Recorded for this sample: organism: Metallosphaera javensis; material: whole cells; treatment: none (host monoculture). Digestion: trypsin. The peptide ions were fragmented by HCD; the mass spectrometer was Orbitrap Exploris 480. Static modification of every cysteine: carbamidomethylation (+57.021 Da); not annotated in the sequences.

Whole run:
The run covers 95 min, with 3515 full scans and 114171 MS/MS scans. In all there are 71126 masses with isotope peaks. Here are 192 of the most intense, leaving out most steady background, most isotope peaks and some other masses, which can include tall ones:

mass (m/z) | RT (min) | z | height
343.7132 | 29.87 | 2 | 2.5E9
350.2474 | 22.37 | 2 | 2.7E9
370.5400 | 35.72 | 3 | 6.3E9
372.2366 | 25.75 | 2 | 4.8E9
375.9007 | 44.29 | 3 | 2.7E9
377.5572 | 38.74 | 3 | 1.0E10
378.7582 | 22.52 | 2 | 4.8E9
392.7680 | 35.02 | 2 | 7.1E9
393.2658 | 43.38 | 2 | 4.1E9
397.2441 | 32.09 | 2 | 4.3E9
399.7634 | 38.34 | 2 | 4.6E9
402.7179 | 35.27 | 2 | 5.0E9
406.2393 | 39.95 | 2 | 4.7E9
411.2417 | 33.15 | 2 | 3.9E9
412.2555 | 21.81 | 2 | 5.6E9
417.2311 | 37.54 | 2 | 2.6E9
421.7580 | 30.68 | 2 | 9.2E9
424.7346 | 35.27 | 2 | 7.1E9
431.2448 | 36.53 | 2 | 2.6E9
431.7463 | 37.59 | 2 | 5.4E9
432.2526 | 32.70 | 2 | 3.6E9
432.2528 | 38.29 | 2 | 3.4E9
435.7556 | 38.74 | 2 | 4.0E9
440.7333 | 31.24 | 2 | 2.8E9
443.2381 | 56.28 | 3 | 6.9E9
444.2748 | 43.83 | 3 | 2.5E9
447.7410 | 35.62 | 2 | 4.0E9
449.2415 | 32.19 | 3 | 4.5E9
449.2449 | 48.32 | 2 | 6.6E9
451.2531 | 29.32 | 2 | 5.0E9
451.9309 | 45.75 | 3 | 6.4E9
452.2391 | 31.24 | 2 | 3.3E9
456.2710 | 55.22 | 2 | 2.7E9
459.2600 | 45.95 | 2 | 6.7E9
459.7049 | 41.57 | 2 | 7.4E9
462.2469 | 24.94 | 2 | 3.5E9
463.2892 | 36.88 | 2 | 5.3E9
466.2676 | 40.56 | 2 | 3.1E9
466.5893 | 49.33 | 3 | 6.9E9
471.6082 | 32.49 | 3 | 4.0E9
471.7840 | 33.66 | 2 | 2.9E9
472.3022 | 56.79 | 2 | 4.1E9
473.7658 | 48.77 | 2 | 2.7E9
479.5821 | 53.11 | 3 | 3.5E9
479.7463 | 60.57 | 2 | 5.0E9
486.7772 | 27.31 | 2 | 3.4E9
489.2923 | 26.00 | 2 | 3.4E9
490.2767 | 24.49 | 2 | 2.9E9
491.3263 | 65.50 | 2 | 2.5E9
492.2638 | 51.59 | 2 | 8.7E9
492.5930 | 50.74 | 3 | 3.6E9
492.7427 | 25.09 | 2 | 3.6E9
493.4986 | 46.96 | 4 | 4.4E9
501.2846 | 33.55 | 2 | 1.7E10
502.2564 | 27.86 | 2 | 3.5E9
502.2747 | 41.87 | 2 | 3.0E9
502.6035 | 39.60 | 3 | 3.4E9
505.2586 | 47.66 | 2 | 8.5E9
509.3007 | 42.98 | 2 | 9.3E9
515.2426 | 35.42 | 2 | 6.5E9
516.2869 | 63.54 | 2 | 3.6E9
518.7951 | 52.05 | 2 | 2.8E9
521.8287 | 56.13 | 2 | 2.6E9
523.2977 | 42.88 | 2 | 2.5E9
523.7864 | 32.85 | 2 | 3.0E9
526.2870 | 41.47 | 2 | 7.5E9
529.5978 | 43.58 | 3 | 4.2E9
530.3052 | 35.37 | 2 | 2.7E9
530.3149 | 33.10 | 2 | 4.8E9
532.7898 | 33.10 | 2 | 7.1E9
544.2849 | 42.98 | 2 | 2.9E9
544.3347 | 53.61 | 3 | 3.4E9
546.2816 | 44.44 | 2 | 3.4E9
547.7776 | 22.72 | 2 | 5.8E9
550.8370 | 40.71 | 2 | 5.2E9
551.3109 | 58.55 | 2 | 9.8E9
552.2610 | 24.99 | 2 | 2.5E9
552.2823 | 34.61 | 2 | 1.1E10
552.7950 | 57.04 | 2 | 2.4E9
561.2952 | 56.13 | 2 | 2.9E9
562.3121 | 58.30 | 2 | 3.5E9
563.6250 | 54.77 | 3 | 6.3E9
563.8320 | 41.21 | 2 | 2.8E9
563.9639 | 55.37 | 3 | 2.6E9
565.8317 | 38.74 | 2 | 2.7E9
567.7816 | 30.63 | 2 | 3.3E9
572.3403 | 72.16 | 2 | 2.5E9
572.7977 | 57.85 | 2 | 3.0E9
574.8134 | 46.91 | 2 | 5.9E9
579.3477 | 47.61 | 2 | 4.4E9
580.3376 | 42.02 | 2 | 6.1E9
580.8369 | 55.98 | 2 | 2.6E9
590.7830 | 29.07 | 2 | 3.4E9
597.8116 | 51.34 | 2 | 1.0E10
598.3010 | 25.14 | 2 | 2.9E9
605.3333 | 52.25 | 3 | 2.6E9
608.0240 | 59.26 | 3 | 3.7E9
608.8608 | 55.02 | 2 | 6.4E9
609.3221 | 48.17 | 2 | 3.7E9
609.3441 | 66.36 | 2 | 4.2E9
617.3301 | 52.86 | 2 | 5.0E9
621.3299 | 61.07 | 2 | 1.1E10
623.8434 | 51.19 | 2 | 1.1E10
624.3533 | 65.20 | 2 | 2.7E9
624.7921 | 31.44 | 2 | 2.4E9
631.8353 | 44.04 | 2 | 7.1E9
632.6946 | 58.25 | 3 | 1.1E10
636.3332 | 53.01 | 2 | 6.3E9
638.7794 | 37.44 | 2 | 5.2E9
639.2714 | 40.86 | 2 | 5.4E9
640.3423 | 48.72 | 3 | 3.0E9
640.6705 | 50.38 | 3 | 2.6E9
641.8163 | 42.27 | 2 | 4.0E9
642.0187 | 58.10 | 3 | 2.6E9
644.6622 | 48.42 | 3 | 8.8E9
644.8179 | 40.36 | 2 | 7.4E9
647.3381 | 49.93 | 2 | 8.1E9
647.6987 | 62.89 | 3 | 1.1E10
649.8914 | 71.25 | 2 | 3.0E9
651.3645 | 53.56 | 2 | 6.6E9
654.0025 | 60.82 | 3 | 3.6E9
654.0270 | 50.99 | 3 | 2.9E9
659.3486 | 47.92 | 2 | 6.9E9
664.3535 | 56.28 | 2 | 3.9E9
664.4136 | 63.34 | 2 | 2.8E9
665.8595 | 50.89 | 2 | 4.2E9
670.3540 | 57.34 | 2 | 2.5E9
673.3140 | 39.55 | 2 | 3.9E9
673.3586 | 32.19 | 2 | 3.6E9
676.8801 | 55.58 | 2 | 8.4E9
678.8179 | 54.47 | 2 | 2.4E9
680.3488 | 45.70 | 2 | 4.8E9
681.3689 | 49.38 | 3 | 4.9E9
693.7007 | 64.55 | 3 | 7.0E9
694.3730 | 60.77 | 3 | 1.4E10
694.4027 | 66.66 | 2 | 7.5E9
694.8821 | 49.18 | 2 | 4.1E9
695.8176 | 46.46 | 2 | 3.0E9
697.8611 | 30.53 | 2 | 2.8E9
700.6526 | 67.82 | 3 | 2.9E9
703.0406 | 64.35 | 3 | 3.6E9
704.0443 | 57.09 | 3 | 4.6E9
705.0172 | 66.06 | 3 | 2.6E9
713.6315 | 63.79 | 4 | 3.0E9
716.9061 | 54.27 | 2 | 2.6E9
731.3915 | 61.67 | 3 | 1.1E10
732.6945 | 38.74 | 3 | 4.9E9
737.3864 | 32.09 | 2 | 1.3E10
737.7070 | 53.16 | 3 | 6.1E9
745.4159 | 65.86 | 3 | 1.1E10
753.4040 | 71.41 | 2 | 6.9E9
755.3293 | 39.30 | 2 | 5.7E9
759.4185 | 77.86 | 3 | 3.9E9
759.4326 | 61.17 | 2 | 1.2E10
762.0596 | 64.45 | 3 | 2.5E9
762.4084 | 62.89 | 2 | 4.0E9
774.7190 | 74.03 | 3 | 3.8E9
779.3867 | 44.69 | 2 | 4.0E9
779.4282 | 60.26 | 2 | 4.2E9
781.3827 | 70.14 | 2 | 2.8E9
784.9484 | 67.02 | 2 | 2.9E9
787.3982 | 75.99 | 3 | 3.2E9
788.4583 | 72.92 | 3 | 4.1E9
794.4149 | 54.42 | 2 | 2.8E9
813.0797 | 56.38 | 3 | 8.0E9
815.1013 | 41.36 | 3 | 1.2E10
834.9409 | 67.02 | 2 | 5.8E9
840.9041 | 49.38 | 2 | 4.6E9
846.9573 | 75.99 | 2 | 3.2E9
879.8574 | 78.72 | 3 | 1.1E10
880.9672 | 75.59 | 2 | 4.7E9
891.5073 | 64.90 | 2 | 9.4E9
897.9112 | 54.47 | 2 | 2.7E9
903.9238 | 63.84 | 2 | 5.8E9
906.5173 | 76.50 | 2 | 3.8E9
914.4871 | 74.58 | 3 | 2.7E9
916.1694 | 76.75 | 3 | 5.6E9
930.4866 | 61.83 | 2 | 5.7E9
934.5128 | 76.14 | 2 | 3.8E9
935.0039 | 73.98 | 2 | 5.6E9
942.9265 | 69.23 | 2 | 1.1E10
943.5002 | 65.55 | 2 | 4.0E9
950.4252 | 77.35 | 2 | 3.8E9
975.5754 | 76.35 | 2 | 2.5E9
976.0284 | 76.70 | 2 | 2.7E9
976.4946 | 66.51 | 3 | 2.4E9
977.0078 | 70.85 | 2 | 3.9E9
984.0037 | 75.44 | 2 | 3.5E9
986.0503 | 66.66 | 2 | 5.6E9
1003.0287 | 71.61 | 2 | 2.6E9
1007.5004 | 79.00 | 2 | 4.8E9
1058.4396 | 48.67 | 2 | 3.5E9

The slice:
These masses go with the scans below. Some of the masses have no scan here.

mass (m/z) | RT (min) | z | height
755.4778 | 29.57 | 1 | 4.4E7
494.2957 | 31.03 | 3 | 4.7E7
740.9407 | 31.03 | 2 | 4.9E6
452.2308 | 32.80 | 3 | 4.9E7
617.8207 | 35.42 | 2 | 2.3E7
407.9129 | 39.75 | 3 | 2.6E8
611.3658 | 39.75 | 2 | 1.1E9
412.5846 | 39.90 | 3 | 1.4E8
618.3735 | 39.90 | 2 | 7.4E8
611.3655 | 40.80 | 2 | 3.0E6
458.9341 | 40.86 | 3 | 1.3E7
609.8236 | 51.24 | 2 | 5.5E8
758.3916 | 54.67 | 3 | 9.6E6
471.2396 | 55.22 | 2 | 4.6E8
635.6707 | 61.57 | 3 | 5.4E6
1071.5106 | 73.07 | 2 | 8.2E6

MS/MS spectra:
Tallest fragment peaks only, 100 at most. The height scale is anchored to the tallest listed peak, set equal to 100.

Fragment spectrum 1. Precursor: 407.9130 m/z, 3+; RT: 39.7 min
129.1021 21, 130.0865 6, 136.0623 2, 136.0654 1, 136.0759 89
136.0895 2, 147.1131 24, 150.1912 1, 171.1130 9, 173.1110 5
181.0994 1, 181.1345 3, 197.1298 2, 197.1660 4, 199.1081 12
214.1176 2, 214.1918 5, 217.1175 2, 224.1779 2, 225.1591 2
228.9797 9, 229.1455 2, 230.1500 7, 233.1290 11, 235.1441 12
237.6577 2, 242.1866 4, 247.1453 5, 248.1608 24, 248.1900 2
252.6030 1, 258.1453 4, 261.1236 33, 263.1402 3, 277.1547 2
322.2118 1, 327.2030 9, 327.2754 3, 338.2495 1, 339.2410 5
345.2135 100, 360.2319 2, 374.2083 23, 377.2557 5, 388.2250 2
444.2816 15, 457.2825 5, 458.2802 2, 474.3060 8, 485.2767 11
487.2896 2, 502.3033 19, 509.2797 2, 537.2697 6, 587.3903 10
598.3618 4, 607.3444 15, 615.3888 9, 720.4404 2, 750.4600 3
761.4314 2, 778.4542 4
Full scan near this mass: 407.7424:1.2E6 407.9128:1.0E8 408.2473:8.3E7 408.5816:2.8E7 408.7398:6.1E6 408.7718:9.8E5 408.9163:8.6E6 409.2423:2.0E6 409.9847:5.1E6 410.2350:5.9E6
Proposed peptide: KIPYIYVPTK, 99%
Assignments:
  147.1131 y1 +K
  248.1608 y2 +T
  345.2135 y3 +P
  173.1110 y3^2
  444.2816 y4 +V
  607.3444 y5 +Y
  242.1866 b2 +KI
  339.2410 b3 +P
  502.3033 b4 +Y
  615.3888 b5 +I
  778.4542 b6 +Y
  129.1021 y1-H2O
  130.0865 y1-NH3
  230.1500 y2-H2O
  327.2030 y3-H2O
  224.1779 b2-H2O
  225.1591 b2-NH3
  322.2118 b3-NH3
  485.2767 b4-NH3
  598.3618 b5-NH3
  761.4314 b6-NH3
  214.1918 a2
  474.3060 a4
  587.3903 a5
  750.4600 a6
  171.1130 internal PT-CO
  181.0994 internal PT-H2O
  197.1298 internal VP
  199.1081 internal PT
  233.1290 internal PY-CO
  235.1441 internal YV-CO
  261.1236 internal PY
  263.1402 internal YV
  277.1547 internal YI
  374.2083 internal IPY
  487.2896 internal IPYI
  537.2697 internal PYIY
  136.0759 Y immonium

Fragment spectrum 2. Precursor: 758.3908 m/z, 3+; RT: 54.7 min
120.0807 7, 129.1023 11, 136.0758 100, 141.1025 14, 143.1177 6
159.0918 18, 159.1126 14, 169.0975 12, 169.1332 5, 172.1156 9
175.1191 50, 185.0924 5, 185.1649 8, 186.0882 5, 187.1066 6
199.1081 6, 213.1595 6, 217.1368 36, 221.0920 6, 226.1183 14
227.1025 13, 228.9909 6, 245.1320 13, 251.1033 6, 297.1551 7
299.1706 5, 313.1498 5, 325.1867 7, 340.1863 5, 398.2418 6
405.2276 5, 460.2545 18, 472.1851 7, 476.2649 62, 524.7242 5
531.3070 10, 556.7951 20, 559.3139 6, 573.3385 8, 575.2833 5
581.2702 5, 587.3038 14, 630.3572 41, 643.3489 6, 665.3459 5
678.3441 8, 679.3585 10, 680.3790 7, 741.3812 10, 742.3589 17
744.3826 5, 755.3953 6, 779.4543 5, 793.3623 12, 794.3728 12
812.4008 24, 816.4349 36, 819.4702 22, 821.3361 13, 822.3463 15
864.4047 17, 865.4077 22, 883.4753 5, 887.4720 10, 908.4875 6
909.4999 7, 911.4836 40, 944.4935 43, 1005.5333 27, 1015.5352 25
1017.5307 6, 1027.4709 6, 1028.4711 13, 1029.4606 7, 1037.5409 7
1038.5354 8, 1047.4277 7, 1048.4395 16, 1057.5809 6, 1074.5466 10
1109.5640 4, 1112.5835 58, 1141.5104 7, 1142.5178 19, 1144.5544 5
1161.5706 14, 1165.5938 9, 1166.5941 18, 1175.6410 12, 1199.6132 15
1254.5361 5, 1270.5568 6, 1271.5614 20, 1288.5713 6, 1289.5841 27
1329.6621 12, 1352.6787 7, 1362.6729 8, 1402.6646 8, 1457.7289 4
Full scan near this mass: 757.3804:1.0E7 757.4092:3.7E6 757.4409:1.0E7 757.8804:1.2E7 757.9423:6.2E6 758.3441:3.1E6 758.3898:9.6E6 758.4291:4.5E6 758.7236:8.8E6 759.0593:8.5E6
Proposed peptide: no confident match

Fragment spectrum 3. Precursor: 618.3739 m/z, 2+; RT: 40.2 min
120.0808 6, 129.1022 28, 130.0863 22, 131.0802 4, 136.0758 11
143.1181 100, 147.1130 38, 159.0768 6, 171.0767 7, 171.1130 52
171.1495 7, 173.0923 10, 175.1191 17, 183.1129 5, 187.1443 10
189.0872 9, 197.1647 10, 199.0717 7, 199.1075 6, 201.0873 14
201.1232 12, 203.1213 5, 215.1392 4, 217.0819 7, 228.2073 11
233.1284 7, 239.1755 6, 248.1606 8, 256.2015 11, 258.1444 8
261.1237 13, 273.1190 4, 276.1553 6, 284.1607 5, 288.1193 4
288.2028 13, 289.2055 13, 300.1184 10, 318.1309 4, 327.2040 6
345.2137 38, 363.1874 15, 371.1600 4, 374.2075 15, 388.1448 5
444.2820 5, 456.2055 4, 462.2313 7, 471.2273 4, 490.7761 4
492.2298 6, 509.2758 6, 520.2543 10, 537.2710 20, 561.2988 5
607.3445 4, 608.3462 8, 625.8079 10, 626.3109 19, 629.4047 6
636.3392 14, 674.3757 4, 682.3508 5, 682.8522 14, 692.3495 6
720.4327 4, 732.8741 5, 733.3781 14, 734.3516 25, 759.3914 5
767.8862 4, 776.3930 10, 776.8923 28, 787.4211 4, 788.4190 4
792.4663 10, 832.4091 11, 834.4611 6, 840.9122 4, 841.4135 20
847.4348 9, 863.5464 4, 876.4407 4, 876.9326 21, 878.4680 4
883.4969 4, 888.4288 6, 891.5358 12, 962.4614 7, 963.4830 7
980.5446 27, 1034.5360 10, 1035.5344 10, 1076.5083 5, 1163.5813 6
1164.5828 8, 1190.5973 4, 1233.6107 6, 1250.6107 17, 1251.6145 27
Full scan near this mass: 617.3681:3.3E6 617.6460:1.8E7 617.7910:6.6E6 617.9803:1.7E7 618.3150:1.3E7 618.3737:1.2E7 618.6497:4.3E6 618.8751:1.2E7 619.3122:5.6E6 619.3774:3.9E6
Compared with scan 1, the neutral mass is about 14.02 Da heavier. Shared peaks include that scan's y1, y2, y3, y4 and y5. Shifted by that mass: that scan's b2 to 256.2015, b5 to 629.4047, b6 to 792.4663.
Proposed peptide: K[Methyl]IPYIYVPTK, 90%
Assignments:
  147.1130 y1 +K
  248.1606 y2 +T
  345.2137 y3 +P
  444.2820 y4 +V
  607.3445 y5 +Y
  720.4327 y6 +I
  883.4969 y7 +Y
  980.5446 y8 +P
  490.7761 y8^2
  256.2015 b2 +K[Methyl]I
  629.4047 b5 +PYI
  792.4663 b6 +Y
  891.5358 b7 +V
  129.1022 y1-H2O
  130.0863 y1-NH3
  327.2040 y3-H2O
  239.1755 b2-NH3
  228.2073 a2
  374.2075 internal IPY
  537.2710 internal PYIY
  636.3392 internal PYIYV
  136.0758 Y immonium

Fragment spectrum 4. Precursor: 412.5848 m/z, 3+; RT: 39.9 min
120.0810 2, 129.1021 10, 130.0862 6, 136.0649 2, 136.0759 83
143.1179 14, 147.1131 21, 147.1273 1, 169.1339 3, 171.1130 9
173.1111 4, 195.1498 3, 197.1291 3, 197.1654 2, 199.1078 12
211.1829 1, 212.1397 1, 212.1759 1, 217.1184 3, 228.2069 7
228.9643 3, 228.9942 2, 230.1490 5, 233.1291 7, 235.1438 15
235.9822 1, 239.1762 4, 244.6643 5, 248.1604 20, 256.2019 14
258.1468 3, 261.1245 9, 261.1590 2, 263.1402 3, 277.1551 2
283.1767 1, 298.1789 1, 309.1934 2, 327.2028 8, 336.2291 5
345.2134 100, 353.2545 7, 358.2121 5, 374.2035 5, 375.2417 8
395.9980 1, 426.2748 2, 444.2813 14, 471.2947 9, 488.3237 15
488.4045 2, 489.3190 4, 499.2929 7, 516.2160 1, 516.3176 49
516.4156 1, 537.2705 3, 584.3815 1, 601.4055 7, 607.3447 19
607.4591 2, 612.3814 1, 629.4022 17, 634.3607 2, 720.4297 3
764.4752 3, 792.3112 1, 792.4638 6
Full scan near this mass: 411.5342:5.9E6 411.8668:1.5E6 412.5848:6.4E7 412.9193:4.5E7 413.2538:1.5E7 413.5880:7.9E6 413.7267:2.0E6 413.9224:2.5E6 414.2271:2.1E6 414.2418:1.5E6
The same neutral mass as scan 3, at another charge and at about the same time. The peaks in common include that scan's b5, b6, y1, y2, y3, y4, y5 and y6.
Proposed peptide: K[Methyl]IPYIYVPTK, 90%
Assignments:
  147.1131 y1 +K
  248.1604 y2 +T
  345.2134 y3 +P
  173.1111 y3^2
  444.2813 y4 +V
  607.3447 y5 +Y
  720.4297 y6 +I
  256.2019 b2 +K[Methyl]I
  353.2545 b3 +P
  516.3176 b4 +Y
  629.4022 b5 +I
  792.4638 b6 +Y
  129.1021 y1-H2O
  130.0862 y1-NH3
  230.1490 y2-H2O
  327.2028 y3-H2O
  426.2748 y4-H2O
  239.1762 b2-NH3
  336.2291 b3-NH3
  499.2929 b4-NH3
  612.3814 b5-NH3
  228.2069 a2
  488.3237 a4
  601.4055 a5
  764.4752 a6
  169.1339 internal VP-CO
  171.1130 internal PT-CO
  197.1291 internal VP
  199.1078 internal PT
  233.1291 internal PY-CO
  235.1438 internal YV-CO
  261.1245 internal PY
  263.1402 internal YV
  277.1551 internal YI
  537.2705 internal PYIY
  136.0759 Y immonium

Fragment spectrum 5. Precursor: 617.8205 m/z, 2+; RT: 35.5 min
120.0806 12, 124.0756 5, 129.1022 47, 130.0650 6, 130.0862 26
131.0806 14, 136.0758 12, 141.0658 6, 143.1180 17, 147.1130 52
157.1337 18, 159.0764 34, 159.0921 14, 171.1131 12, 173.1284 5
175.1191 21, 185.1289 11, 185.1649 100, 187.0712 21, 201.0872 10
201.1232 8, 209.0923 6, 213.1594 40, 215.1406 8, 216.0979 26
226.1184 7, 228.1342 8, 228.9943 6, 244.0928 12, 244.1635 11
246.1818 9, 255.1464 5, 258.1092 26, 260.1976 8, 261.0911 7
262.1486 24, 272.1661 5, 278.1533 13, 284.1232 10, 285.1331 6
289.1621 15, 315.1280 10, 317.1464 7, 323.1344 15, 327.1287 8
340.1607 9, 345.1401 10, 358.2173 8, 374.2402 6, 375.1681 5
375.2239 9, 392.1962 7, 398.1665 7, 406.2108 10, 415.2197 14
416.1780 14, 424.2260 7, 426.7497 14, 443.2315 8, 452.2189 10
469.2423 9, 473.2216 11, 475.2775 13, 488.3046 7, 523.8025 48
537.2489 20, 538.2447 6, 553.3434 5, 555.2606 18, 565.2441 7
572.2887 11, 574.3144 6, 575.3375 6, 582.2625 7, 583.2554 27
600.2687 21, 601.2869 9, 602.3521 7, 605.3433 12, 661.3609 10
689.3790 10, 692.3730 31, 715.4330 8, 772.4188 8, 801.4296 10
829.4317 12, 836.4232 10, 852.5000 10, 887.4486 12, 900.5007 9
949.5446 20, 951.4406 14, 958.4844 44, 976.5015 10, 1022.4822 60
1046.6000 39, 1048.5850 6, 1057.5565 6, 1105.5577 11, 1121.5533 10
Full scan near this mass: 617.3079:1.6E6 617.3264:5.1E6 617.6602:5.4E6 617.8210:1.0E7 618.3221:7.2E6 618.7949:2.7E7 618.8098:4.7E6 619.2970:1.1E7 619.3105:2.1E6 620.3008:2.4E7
Proposed peptide: IVADM[Oxidation]NSLLDK, 99%
Assignments:
  147.1130 y1 +K
  375.2239 y3 +LD
  488.3046 y4 +L
  575.3375 y5 +S
  689.3790 y6 +N
  836.4232 y7 +M[Oxidation]
  951.4406 y8 +D
  1022.4822 y9 +A
  1121.5533 y10 +V
  213.1594 b2 +IV
  129.1022 y1-H2O
  130.0862 y1-NH3
  772.4188 y7-CH4SO
  887.4486 y8-CH4SO
  958.4844 y9-CH4SO
  1057.5565 y10-CH4SO
  185.1649 a2

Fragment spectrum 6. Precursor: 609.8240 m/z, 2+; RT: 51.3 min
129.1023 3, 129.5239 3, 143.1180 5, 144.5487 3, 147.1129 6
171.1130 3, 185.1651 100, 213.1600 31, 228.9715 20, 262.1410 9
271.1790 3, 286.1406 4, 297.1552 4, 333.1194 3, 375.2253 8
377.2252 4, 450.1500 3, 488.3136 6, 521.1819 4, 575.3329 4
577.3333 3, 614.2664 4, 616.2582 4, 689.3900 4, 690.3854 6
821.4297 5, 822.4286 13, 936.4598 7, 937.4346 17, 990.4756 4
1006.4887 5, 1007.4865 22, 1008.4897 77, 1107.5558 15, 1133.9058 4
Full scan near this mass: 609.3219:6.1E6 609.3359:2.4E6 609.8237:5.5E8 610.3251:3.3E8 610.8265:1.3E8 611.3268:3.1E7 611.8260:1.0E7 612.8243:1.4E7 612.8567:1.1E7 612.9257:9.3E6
Against scan 5, this peptide measures about 15.99 Da lighter. Recurring here: that scan's b2, y1, y3, y4, y5 and y6. Shifted by that mass: scan 5's y9 to 1006.4887.
Proposed peptide: IVADMNSLLDK, 99%
Assignments:
  147.1129 y1 +K
  262.1410 y2 +D
  375.2253 y3 +L
  488.3136 y4 +L
  575.3329 y5 +S
  689.3900 y6 +N
  1006.4887 y9 +ADM
  213.1600 b2 +IV
  129.1023 y1-H2O
  185.1651 a2
  143.1180 internal VA-CO
  171.1130 internal VA
  286.1406 internal VAD

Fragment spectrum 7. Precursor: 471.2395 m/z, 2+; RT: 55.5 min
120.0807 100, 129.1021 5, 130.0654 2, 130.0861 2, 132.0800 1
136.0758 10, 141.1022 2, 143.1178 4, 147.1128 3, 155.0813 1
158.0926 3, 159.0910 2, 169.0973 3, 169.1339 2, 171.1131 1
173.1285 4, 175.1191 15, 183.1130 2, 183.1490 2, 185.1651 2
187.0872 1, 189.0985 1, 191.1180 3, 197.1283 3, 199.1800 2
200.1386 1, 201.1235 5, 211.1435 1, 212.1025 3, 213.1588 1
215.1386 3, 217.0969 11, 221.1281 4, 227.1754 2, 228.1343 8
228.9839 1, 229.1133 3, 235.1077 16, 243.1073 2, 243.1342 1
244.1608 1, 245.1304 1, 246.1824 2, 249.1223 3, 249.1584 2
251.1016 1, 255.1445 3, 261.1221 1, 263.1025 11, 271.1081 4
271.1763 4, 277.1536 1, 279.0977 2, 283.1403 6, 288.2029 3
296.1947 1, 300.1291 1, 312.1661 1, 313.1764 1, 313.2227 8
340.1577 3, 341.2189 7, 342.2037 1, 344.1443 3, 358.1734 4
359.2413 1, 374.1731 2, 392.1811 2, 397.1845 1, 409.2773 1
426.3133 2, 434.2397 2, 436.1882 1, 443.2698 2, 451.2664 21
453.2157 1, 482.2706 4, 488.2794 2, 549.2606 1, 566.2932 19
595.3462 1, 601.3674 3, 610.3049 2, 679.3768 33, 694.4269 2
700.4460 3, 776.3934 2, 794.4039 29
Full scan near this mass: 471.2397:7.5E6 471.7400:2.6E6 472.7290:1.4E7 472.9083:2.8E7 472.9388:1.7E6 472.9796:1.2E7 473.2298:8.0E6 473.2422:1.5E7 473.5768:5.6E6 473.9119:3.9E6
Proposed peptide: FDLDYLR, 99%
Assignments:
  175.1191 y1 +R
  288.2029 y2 +L
  451.2664 y3 +Y
  566.2932 y4 +D
  679.3768 y5 +L
  794.4039 y6 +D
  263.1025 b2 +FD
  158.0926 y1-NH3
  271.1763 y2-NH3
  434.2397 y3-NH3
  776.3934 y6-H2O
  358.1734 b3-H2O
  235.1077 a2
  249.1584 internal YL-CO
  251.1016 internal DY-CO
  277.1536 internal YL
  279.0977 internal DY
  344.1443 internal DLD
  392.1811 internal LDY
  120.0807 F immonium
  136.0758 Y immonium

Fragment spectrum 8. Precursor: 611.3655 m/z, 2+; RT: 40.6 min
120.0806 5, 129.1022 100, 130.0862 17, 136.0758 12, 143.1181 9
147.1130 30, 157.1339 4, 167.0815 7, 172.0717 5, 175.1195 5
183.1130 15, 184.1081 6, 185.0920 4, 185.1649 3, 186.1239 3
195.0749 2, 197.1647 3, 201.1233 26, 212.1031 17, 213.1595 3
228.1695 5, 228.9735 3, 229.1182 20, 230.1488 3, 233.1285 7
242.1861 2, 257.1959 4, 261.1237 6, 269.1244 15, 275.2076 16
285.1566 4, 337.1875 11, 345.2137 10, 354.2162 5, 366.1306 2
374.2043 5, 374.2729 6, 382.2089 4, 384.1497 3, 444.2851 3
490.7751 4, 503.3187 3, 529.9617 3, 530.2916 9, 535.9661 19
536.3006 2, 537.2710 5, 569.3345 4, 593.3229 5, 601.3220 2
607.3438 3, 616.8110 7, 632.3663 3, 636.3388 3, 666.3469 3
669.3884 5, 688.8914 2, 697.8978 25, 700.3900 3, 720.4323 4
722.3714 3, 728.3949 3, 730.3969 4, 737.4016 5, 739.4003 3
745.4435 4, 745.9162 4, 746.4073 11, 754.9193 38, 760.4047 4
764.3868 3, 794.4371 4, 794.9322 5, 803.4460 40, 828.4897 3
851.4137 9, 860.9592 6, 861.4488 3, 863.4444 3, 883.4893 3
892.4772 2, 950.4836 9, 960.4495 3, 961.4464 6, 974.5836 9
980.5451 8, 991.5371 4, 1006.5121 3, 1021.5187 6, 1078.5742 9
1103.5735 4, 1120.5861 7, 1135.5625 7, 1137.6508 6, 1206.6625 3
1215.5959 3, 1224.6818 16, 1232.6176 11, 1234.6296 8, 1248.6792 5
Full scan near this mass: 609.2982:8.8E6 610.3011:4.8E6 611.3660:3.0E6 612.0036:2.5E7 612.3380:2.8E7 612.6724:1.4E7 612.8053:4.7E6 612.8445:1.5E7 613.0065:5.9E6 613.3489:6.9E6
Same neutral mass as scan 1, in a different charge state. The peaks in common include scan 1's b2, y1, y3, y4 and y5.
Proposed peptide: KIPYIYVPTK, 90%
Assignments:
  147.1130 y1 +K
  345.2137 y3 +PT
  444.2851 y4 +V
  607.3438 y5 +Y
  720.4323 y6 +I
  883.4893 y7 +Y
  980.5451 y8 +P
  490.7751 y8^2
  242.1861 b2 +KI
  974.5836 b8
  129.1022 y1-H2O
  130.0862 y1-NH3
  230.1488 y2-H2O
  136.0758 Y immonium

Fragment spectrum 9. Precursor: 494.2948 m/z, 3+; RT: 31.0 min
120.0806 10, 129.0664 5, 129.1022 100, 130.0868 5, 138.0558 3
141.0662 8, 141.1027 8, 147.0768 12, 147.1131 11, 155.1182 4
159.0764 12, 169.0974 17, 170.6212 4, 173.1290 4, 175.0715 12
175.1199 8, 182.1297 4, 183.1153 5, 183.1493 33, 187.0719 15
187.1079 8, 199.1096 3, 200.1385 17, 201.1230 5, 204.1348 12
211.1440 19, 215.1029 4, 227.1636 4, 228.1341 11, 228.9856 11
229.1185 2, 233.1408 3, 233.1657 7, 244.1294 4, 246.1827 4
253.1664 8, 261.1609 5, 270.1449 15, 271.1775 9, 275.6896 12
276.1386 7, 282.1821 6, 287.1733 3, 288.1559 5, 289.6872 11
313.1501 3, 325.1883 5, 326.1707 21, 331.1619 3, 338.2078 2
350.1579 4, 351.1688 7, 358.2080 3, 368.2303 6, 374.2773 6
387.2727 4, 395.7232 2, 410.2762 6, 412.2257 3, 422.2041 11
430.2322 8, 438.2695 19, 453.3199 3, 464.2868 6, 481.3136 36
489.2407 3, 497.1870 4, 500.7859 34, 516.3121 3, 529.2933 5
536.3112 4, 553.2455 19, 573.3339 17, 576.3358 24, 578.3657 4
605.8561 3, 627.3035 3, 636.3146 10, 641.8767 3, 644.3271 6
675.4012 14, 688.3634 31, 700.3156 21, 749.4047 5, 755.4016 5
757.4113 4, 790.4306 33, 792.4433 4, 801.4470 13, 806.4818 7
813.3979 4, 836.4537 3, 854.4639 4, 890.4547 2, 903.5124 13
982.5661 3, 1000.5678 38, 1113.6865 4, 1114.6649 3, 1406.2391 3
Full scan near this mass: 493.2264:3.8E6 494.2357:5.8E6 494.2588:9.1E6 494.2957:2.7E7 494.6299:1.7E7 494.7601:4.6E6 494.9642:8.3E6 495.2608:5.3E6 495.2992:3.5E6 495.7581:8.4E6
Proposed peptide: AKAPLPLDVSDKVK, 99%
Assignments:
  147.1131 y1 +K
  246.1827 y2 +V
  374.2773 y3 +K
  576.3358 y5 +SD
  675.4012 y6 +V
  338.2078 y6^2
  790.4306 y7 +D
  395.7232 y7^2
  903.5124 y8 +L
  1000.5678 y9 +P
  500.7859 y9^2
  605.8561 y11^2 +PL
  200.1385 b2 +AK
  271.1775 b3 +A
  368.2303 b4 +P
  481.3136 b5 +L
  578.3657 b6 +P
  289.6872 b6^2
  806.4818 b8 +LD
  129.1022 y1-H2O
  130.0868 y1-NH3
  982.5661 y9-H2O
  182.1297 b2-H2O
  183.1153 b2-NH3
  253.1664 b3-H2O
  464.2868 b5-NH3
  453.3199 a5
  282.1821 internal APL
  313.1501 internal SDK-H2O
  326.1707 internal PLD
  331.1619 internal SDK
  410.2762 internal KAPL
  430.2322 internal VSDK
  536.3112 internal PLPLD
  627.3035 internal PLDVSD

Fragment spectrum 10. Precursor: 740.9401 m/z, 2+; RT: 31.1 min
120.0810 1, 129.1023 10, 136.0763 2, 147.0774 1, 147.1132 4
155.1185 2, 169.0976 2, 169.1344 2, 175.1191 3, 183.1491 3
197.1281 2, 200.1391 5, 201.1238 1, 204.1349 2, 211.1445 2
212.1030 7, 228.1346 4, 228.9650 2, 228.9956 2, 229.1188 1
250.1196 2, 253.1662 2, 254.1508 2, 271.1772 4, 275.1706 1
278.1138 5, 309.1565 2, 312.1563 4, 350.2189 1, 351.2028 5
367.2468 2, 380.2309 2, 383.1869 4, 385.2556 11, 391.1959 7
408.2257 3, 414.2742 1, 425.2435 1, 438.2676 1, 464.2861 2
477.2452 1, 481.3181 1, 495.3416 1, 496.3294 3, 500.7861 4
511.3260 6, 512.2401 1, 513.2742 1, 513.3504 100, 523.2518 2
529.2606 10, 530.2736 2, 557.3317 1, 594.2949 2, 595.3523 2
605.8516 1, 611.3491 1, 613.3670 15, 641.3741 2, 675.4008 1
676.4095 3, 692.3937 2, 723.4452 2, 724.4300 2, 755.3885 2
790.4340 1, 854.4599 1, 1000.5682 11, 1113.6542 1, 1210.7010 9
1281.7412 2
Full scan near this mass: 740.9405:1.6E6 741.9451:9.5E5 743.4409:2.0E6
Same neutral mass as scan 9, in a different charge state and at about the same time. Recurring here: scan 9's b3, b5, y1, y6, y7, y9, y9^2 and y11^2.
Proposed peptide: AKAPLPLDVSDKVK, 99%
Assignments:
  147.1132 y1 +K
  675.4008 y6
  790.4340 y7 +D
  1000.5682 y9 +PL
  500.7861 y9^2
  1113.6542 y10 +L
  557.3317 y10^2
  1210.7010 y11 +P
  605.8516 y11^2
  1281.7412 y12 +A
  641.3741 y12^2
  200.1391 b2 +AK
  271.1772 b3 +A
  481.3181 b5 +PL
  129.1023 y1-H2O
  253.1662 b3-H2O
  254.1508 b3-NH3
  350.2189 b4-H2O
  351.2028 b4-NH3
  464.2861 b5-NH3

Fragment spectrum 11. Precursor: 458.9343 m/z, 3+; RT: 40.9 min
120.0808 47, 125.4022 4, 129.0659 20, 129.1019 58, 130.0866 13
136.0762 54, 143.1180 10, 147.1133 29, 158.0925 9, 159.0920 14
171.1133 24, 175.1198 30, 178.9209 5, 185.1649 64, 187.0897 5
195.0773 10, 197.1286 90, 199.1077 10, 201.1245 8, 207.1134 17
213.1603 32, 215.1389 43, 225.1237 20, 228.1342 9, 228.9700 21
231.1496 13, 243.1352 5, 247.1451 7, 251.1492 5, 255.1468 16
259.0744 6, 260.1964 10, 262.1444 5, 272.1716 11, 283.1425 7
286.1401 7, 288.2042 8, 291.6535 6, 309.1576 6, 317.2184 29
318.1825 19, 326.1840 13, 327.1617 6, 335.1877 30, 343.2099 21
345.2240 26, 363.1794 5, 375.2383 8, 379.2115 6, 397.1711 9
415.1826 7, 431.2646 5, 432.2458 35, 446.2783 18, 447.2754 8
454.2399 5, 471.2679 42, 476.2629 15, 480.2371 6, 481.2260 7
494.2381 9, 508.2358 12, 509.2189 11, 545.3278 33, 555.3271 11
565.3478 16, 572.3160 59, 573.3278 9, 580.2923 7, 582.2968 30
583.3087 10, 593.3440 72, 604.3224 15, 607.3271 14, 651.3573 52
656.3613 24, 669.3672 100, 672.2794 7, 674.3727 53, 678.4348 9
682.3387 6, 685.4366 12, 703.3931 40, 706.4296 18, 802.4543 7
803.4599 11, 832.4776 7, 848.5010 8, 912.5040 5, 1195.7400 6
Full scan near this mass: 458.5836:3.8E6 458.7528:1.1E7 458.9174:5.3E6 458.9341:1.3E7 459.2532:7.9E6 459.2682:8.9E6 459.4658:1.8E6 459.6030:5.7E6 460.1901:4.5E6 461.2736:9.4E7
Proposed peptide: KFVAFIPTQAPR, 99%
Assignments:
  175.1198 y1 +R
  272.1716 y2 +P
  343.2099 y3 +A
  471.2679 y4 +Q
  572.3160 y5 +T
  669.3672 y6 +P
  335.1877 y6^2
  375.2383 b3 +KFV
  446.2783 b4 +A
  593.3440 b5 +F
  706.4296 b6 +I
  158.0925 y1-NH3
  255.1468 y2-NH3
  326.1840 y3-NH3
  454.2399 y4-NH3
  651.3573 y6-H2O
  912.5040 y8-NH3
  565.3478 a5
  678.4348 a6
  318.1825 internal FVA
  431.2646 internal VAFI
  120.0808 F immonium

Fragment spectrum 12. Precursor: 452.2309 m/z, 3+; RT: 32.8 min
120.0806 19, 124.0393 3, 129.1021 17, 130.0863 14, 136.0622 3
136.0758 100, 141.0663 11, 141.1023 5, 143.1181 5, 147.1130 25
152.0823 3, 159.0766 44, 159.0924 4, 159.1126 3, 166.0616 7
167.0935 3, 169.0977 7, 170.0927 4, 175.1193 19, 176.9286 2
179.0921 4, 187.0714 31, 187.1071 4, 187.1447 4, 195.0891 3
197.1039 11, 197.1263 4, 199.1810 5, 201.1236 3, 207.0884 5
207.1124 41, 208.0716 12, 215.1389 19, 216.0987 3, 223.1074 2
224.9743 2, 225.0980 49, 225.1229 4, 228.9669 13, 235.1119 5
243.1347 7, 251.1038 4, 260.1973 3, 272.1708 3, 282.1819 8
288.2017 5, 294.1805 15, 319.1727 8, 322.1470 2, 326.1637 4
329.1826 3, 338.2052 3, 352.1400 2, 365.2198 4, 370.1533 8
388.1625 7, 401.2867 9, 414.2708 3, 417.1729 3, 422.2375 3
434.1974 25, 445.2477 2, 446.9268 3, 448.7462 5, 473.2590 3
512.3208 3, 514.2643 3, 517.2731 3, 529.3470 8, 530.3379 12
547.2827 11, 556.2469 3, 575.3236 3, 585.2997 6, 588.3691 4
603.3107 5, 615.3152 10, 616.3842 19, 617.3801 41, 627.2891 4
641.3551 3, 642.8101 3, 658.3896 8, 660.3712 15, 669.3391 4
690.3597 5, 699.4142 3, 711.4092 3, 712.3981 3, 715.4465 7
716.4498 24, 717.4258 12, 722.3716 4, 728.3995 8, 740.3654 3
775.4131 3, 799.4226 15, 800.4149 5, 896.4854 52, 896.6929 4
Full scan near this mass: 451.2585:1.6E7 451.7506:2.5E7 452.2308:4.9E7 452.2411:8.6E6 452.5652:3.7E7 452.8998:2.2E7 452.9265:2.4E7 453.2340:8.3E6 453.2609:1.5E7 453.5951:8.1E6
Proposed peptide: AYSHPALYSAFK, 99%
Assignments:
  147.1130 y1 +K
  294.1805 y2 +F
  365.2198 y3 +A
  615.3152 y5 +YS
  728.3995 y6 +L
  799.4226 y7 +A
  896.4854 y8 +P
  448.7462 y8^2
  517.2731 y9^2 +H
  235.1119 b2 +AY
  556.2469 b5 +SHP
  627.2891 b6 +A
  740.3654 b7 +L
  129.1021 y1-H2O
  130.0863 y1-NH3
  722.3716 b7-H2O
  207.1124 a2
  282.1819 internal PAL
  370.1533 internal YSH-H2O
  388.1625 internal YSH
  603.3107 internal PALYSA
  120.0806 F immonium
  136.0758 Y immonium

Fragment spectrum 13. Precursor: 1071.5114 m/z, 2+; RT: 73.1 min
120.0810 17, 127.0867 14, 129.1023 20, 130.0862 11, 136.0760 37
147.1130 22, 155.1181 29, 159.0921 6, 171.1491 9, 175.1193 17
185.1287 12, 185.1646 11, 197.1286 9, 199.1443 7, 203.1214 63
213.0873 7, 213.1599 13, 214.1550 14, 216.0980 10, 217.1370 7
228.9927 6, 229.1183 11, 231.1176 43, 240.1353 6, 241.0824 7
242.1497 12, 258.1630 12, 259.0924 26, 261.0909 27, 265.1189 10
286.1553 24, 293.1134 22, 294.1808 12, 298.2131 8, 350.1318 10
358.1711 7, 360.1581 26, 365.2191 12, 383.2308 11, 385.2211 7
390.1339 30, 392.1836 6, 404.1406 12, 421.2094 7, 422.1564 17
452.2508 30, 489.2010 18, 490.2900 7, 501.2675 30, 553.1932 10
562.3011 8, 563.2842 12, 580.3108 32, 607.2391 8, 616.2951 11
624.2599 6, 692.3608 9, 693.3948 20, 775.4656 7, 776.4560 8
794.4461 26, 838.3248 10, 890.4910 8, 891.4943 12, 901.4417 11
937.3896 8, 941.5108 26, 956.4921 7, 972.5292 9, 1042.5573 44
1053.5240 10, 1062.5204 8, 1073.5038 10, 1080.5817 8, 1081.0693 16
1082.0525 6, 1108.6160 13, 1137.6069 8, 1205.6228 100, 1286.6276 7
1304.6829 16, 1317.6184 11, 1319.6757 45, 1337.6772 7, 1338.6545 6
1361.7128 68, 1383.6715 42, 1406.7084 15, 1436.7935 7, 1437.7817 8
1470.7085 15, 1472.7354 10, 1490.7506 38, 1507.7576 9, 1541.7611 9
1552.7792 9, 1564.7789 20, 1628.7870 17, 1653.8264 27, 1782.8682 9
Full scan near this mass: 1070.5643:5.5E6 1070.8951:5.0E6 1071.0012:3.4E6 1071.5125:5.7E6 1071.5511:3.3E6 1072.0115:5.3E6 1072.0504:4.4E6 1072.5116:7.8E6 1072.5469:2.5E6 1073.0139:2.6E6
Proposed peptide: VMEEYEGVYTFTIQSAFK, 99%
Assignments:
  147.1130 y1 +K
  294.1808 y2 +F
  365.2191 y3 +A
  452.2508 y4 +S
  580.3108 y5 +Q
  693.3948 y6 +I
  794.4461 y7 +T
  941.5108 y8 +F
  1042.5573 y9 +T
  1205.6228 y10 +Y
  1304.6829 y11 +V
  1361.7128 y12 +G
  1490.7506 y13 +E
  1653.8264 y14 +Y
  1782.8682 y15 +E
  231.1176 b2 +VM
  360.1581 b3 +E
  489.2010 b4 +E
  838.3248 b7 +YEG
  937.3896 b8 +V
  129.1023 y1-H2O
  130.0862 y1-NH3
  562.3011 y5-H2O
  563.2842 y5-NH3
  1472.7354 y13-H2O
  203.1214 a2
  1062.5204 precursor-H2O^2
  214.1550 internal IQ-CO
  216.0980 internal QS
  241.0824 internal EE-H2O
  242.1497 internal IQ
  259.0924 internal EE
  261.0909 internal ME
  265.1189 internal YT
  293.1134 internal EY
  390.1339 internal MEE
  421.2094 internal GVYT
  422.1564 internal EEY
  553.1932 internal MEEY
  120.0810 F immonium
  136.0760 Y immonium
Looks chimeric with: LVSTLGTSPGGVFETFM[Oxidation]NLR/2 at m/z 1071.55, with y1 175.1193, b2 213.1599, y8 1073.5038, y11 1286.6276, y12 1383.6715, y13 1470.7085

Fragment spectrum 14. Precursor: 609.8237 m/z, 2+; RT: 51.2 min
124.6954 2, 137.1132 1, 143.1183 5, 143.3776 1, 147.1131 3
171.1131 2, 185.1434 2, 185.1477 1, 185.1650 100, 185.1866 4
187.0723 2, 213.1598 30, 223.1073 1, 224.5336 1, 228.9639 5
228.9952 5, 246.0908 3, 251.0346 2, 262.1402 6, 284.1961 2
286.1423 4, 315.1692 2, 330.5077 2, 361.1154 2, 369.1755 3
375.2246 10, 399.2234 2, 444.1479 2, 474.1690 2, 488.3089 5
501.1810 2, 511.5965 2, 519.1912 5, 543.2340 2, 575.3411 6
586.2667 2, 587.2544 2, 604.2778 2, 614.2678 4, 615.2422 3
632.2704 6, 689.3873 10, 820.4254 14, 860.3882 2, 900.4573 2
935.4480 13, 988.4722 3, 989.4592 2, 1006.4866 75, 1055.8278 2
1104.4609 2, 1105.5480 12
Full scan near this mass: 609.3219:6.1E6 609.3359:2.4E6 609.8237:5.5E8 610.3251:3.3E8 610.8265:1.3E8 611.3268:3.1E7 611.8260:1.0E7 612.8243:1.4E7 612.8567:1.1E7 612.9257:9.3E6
The same precursor as scan 6 and at about the same time. Shared peaks include scan 6's b2, y1, y2, y3, y4, y5, y6 and y9.
Proposed peptide: IVADMNSLLDK, 99%
Assignments:
  147.1131 y1 +K
  262.1402 y2 +D
  375.2246 y3 +L
  488.3089 y4 +L
  575.3411 y5 +S
  689.3873 y6 +N
  820.4254 y7 +M
  935.4480 y8 +D
  1006.4866 y9 +A
  1105.5480 y10 +V
  213.1598 b2 +IV
  284.1961 b3 +A
  399.2234 b4 +D
  988.4722 y9-H2O
  989.4592 y9-NH3
  185.1650 a2
  143.1183 internal VA-CO
  171.1131 internal VA
  187.0723 internal AD
  246.0908 internal MN
  286.1423 internal VAD
  315.1692 internal NSL
  361.1154 internal DMN

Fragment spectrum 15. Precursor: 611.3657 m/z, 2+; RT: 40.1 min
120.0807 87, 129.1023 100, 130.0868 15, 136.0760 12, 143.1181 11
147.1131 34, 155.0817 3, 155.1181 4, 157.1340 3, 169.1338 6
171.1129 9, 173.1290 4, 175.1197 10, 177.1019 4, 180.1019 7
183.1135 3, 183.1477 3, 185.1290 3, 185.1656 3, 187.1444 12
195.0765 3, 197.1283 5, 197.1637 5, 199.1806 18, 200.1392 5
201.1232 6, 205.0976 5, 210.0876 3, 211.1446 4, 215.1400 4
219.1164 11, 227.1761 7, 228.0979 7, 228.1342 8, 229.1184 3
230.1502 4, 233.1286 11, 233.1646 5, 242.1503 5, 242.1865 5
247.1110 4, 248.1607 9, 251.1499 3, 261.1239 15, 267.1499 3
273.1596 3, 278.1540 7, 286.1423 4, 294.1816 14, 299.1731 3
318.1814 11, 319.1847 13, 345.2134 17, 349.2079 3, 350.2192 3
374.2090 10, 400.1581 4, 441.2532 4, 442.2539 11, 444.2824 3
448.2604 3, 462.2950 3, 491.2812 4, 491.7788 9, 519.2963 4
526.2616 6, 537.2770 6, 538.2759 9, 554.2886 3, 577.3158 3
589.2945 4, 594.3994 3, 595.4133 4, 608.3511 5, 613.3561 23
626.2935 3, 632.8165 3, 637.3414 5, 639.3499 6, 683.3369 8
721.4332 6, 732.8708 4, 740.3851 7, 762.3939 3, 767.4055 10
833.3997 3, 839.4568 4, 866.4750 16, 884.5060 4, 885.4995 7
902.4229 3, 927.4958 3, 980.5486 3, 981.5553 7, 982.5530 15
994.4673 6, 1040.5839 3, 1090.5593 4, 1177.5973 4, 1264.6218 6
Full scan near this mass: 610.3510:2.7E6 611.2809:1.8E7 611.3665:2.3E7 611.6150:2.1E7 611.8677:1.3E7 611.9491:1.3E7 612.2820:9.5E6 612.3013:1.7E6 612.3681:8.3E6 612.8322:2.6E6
Same neutral mass as scan 1, at another charge and at about the same time. The peaks in common include scan 1's b2, y1, y2, y3 and y4.
Proposed peptide: KIPYIYVPTK, 99%
Assignments:
  147.1131 y1 +K
  248.1607 y2 +T
  345.2134 y3 +P
  444.2824 y4 +V
  442.2539 y7^2 +YIY
  980.5486 y8 +P
  242.1865 b2 +KI
  129.1023 y1-H2O
  130.0868 y1-NH3
  230.1502 y2-H2O
  866.4750 y7-NH3
  136.0760 Y immonium

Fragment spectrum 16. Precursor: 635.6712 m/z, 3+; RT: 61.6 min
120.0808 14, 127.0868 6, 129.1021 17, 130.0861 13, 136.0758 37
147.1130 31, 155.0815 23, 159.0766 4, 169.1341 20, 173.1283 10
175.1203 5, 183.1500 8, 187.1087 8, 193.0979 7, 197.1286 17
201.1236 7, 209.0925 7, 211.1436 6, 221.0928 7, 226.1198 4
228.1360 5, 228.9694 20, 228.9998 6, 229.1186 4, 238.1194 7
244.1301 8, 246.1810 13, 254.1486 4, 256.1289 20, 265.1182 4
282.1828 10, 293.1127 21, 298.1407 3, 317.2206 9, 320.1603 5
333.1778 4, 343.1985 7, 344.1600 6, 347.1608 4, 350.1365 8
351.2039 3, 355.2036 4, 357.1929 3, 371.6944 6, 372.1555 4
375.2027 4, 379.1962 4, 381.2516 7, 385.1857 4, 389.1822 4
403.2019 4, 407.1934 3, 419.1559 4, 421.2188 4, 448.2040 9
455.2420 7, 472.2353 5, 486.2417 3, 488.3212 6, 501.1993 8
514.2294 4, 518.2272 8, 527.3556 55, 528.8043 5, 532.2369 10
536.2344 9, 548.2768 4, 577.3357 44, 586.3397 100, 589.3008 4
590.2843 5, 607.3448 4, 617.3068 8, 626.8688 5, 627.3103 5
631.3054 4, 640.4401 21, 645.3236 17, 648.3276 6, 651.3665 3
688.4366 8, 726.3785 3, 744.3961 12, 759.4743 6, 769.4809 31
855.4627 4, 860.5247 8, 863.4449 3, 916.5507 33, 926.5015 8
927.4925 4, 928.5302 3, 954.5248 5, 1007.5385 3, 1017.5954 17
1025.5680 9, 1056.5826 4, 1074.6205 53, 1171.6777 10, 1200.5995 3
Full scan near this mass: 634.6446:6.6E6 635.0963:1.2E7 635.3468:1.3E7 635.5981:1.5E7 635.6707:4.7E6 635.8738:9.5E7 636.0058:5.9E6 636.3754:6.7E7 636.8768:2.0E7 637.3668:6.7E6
Proposed peptide: no reliable match
Several fragments fit a peptide of similar m/z: VPGTFEIPLAVK/2 at m/z 635.87, with y1 147.1130, b2 197.1286, y2 246.1810, b3 254.1486, y3 317.2206, y5 527.3556, b6 631.3054, y6 640.4401, b7 744.3961, y7 769.4809, y8 916.5507, b9 954.5248, y9 1017.5954, b10 1025.5680, y10 1074.6205, y11 1171.6777

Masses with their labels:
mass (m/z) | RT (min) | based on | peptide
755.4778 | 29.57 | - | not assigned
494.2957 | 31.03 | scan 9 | AKAPLPLDVSDKVK
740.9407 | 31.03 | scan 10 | AKAPLPLDVSDKVK
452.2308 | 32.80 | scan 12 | AYSHPALYSAFK
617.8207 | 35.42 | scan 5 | IVADM[Oxidation]NSLLDK
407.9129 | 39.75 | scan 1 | KIPYIYVPTK
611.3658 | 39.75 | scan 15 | KIPYIYVPTK
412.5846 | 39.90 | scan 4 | K[Methyl]IPYIYVPTK
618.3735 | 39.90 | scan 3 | K[Methyl]IPYIYVPTK
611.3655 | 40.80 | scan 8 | KIPYIYVPTK
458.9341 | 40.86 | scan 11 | KFVAFIPTQAPR
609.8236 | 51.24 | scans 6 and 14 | IVADMNSLLDK
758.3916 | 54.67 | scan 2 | not assigned
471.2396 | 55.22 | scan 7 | FDLDYLR
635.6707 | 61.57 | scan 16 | not assigned
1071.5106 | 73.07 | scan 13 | VMEEYEGVYTFTIQSAFK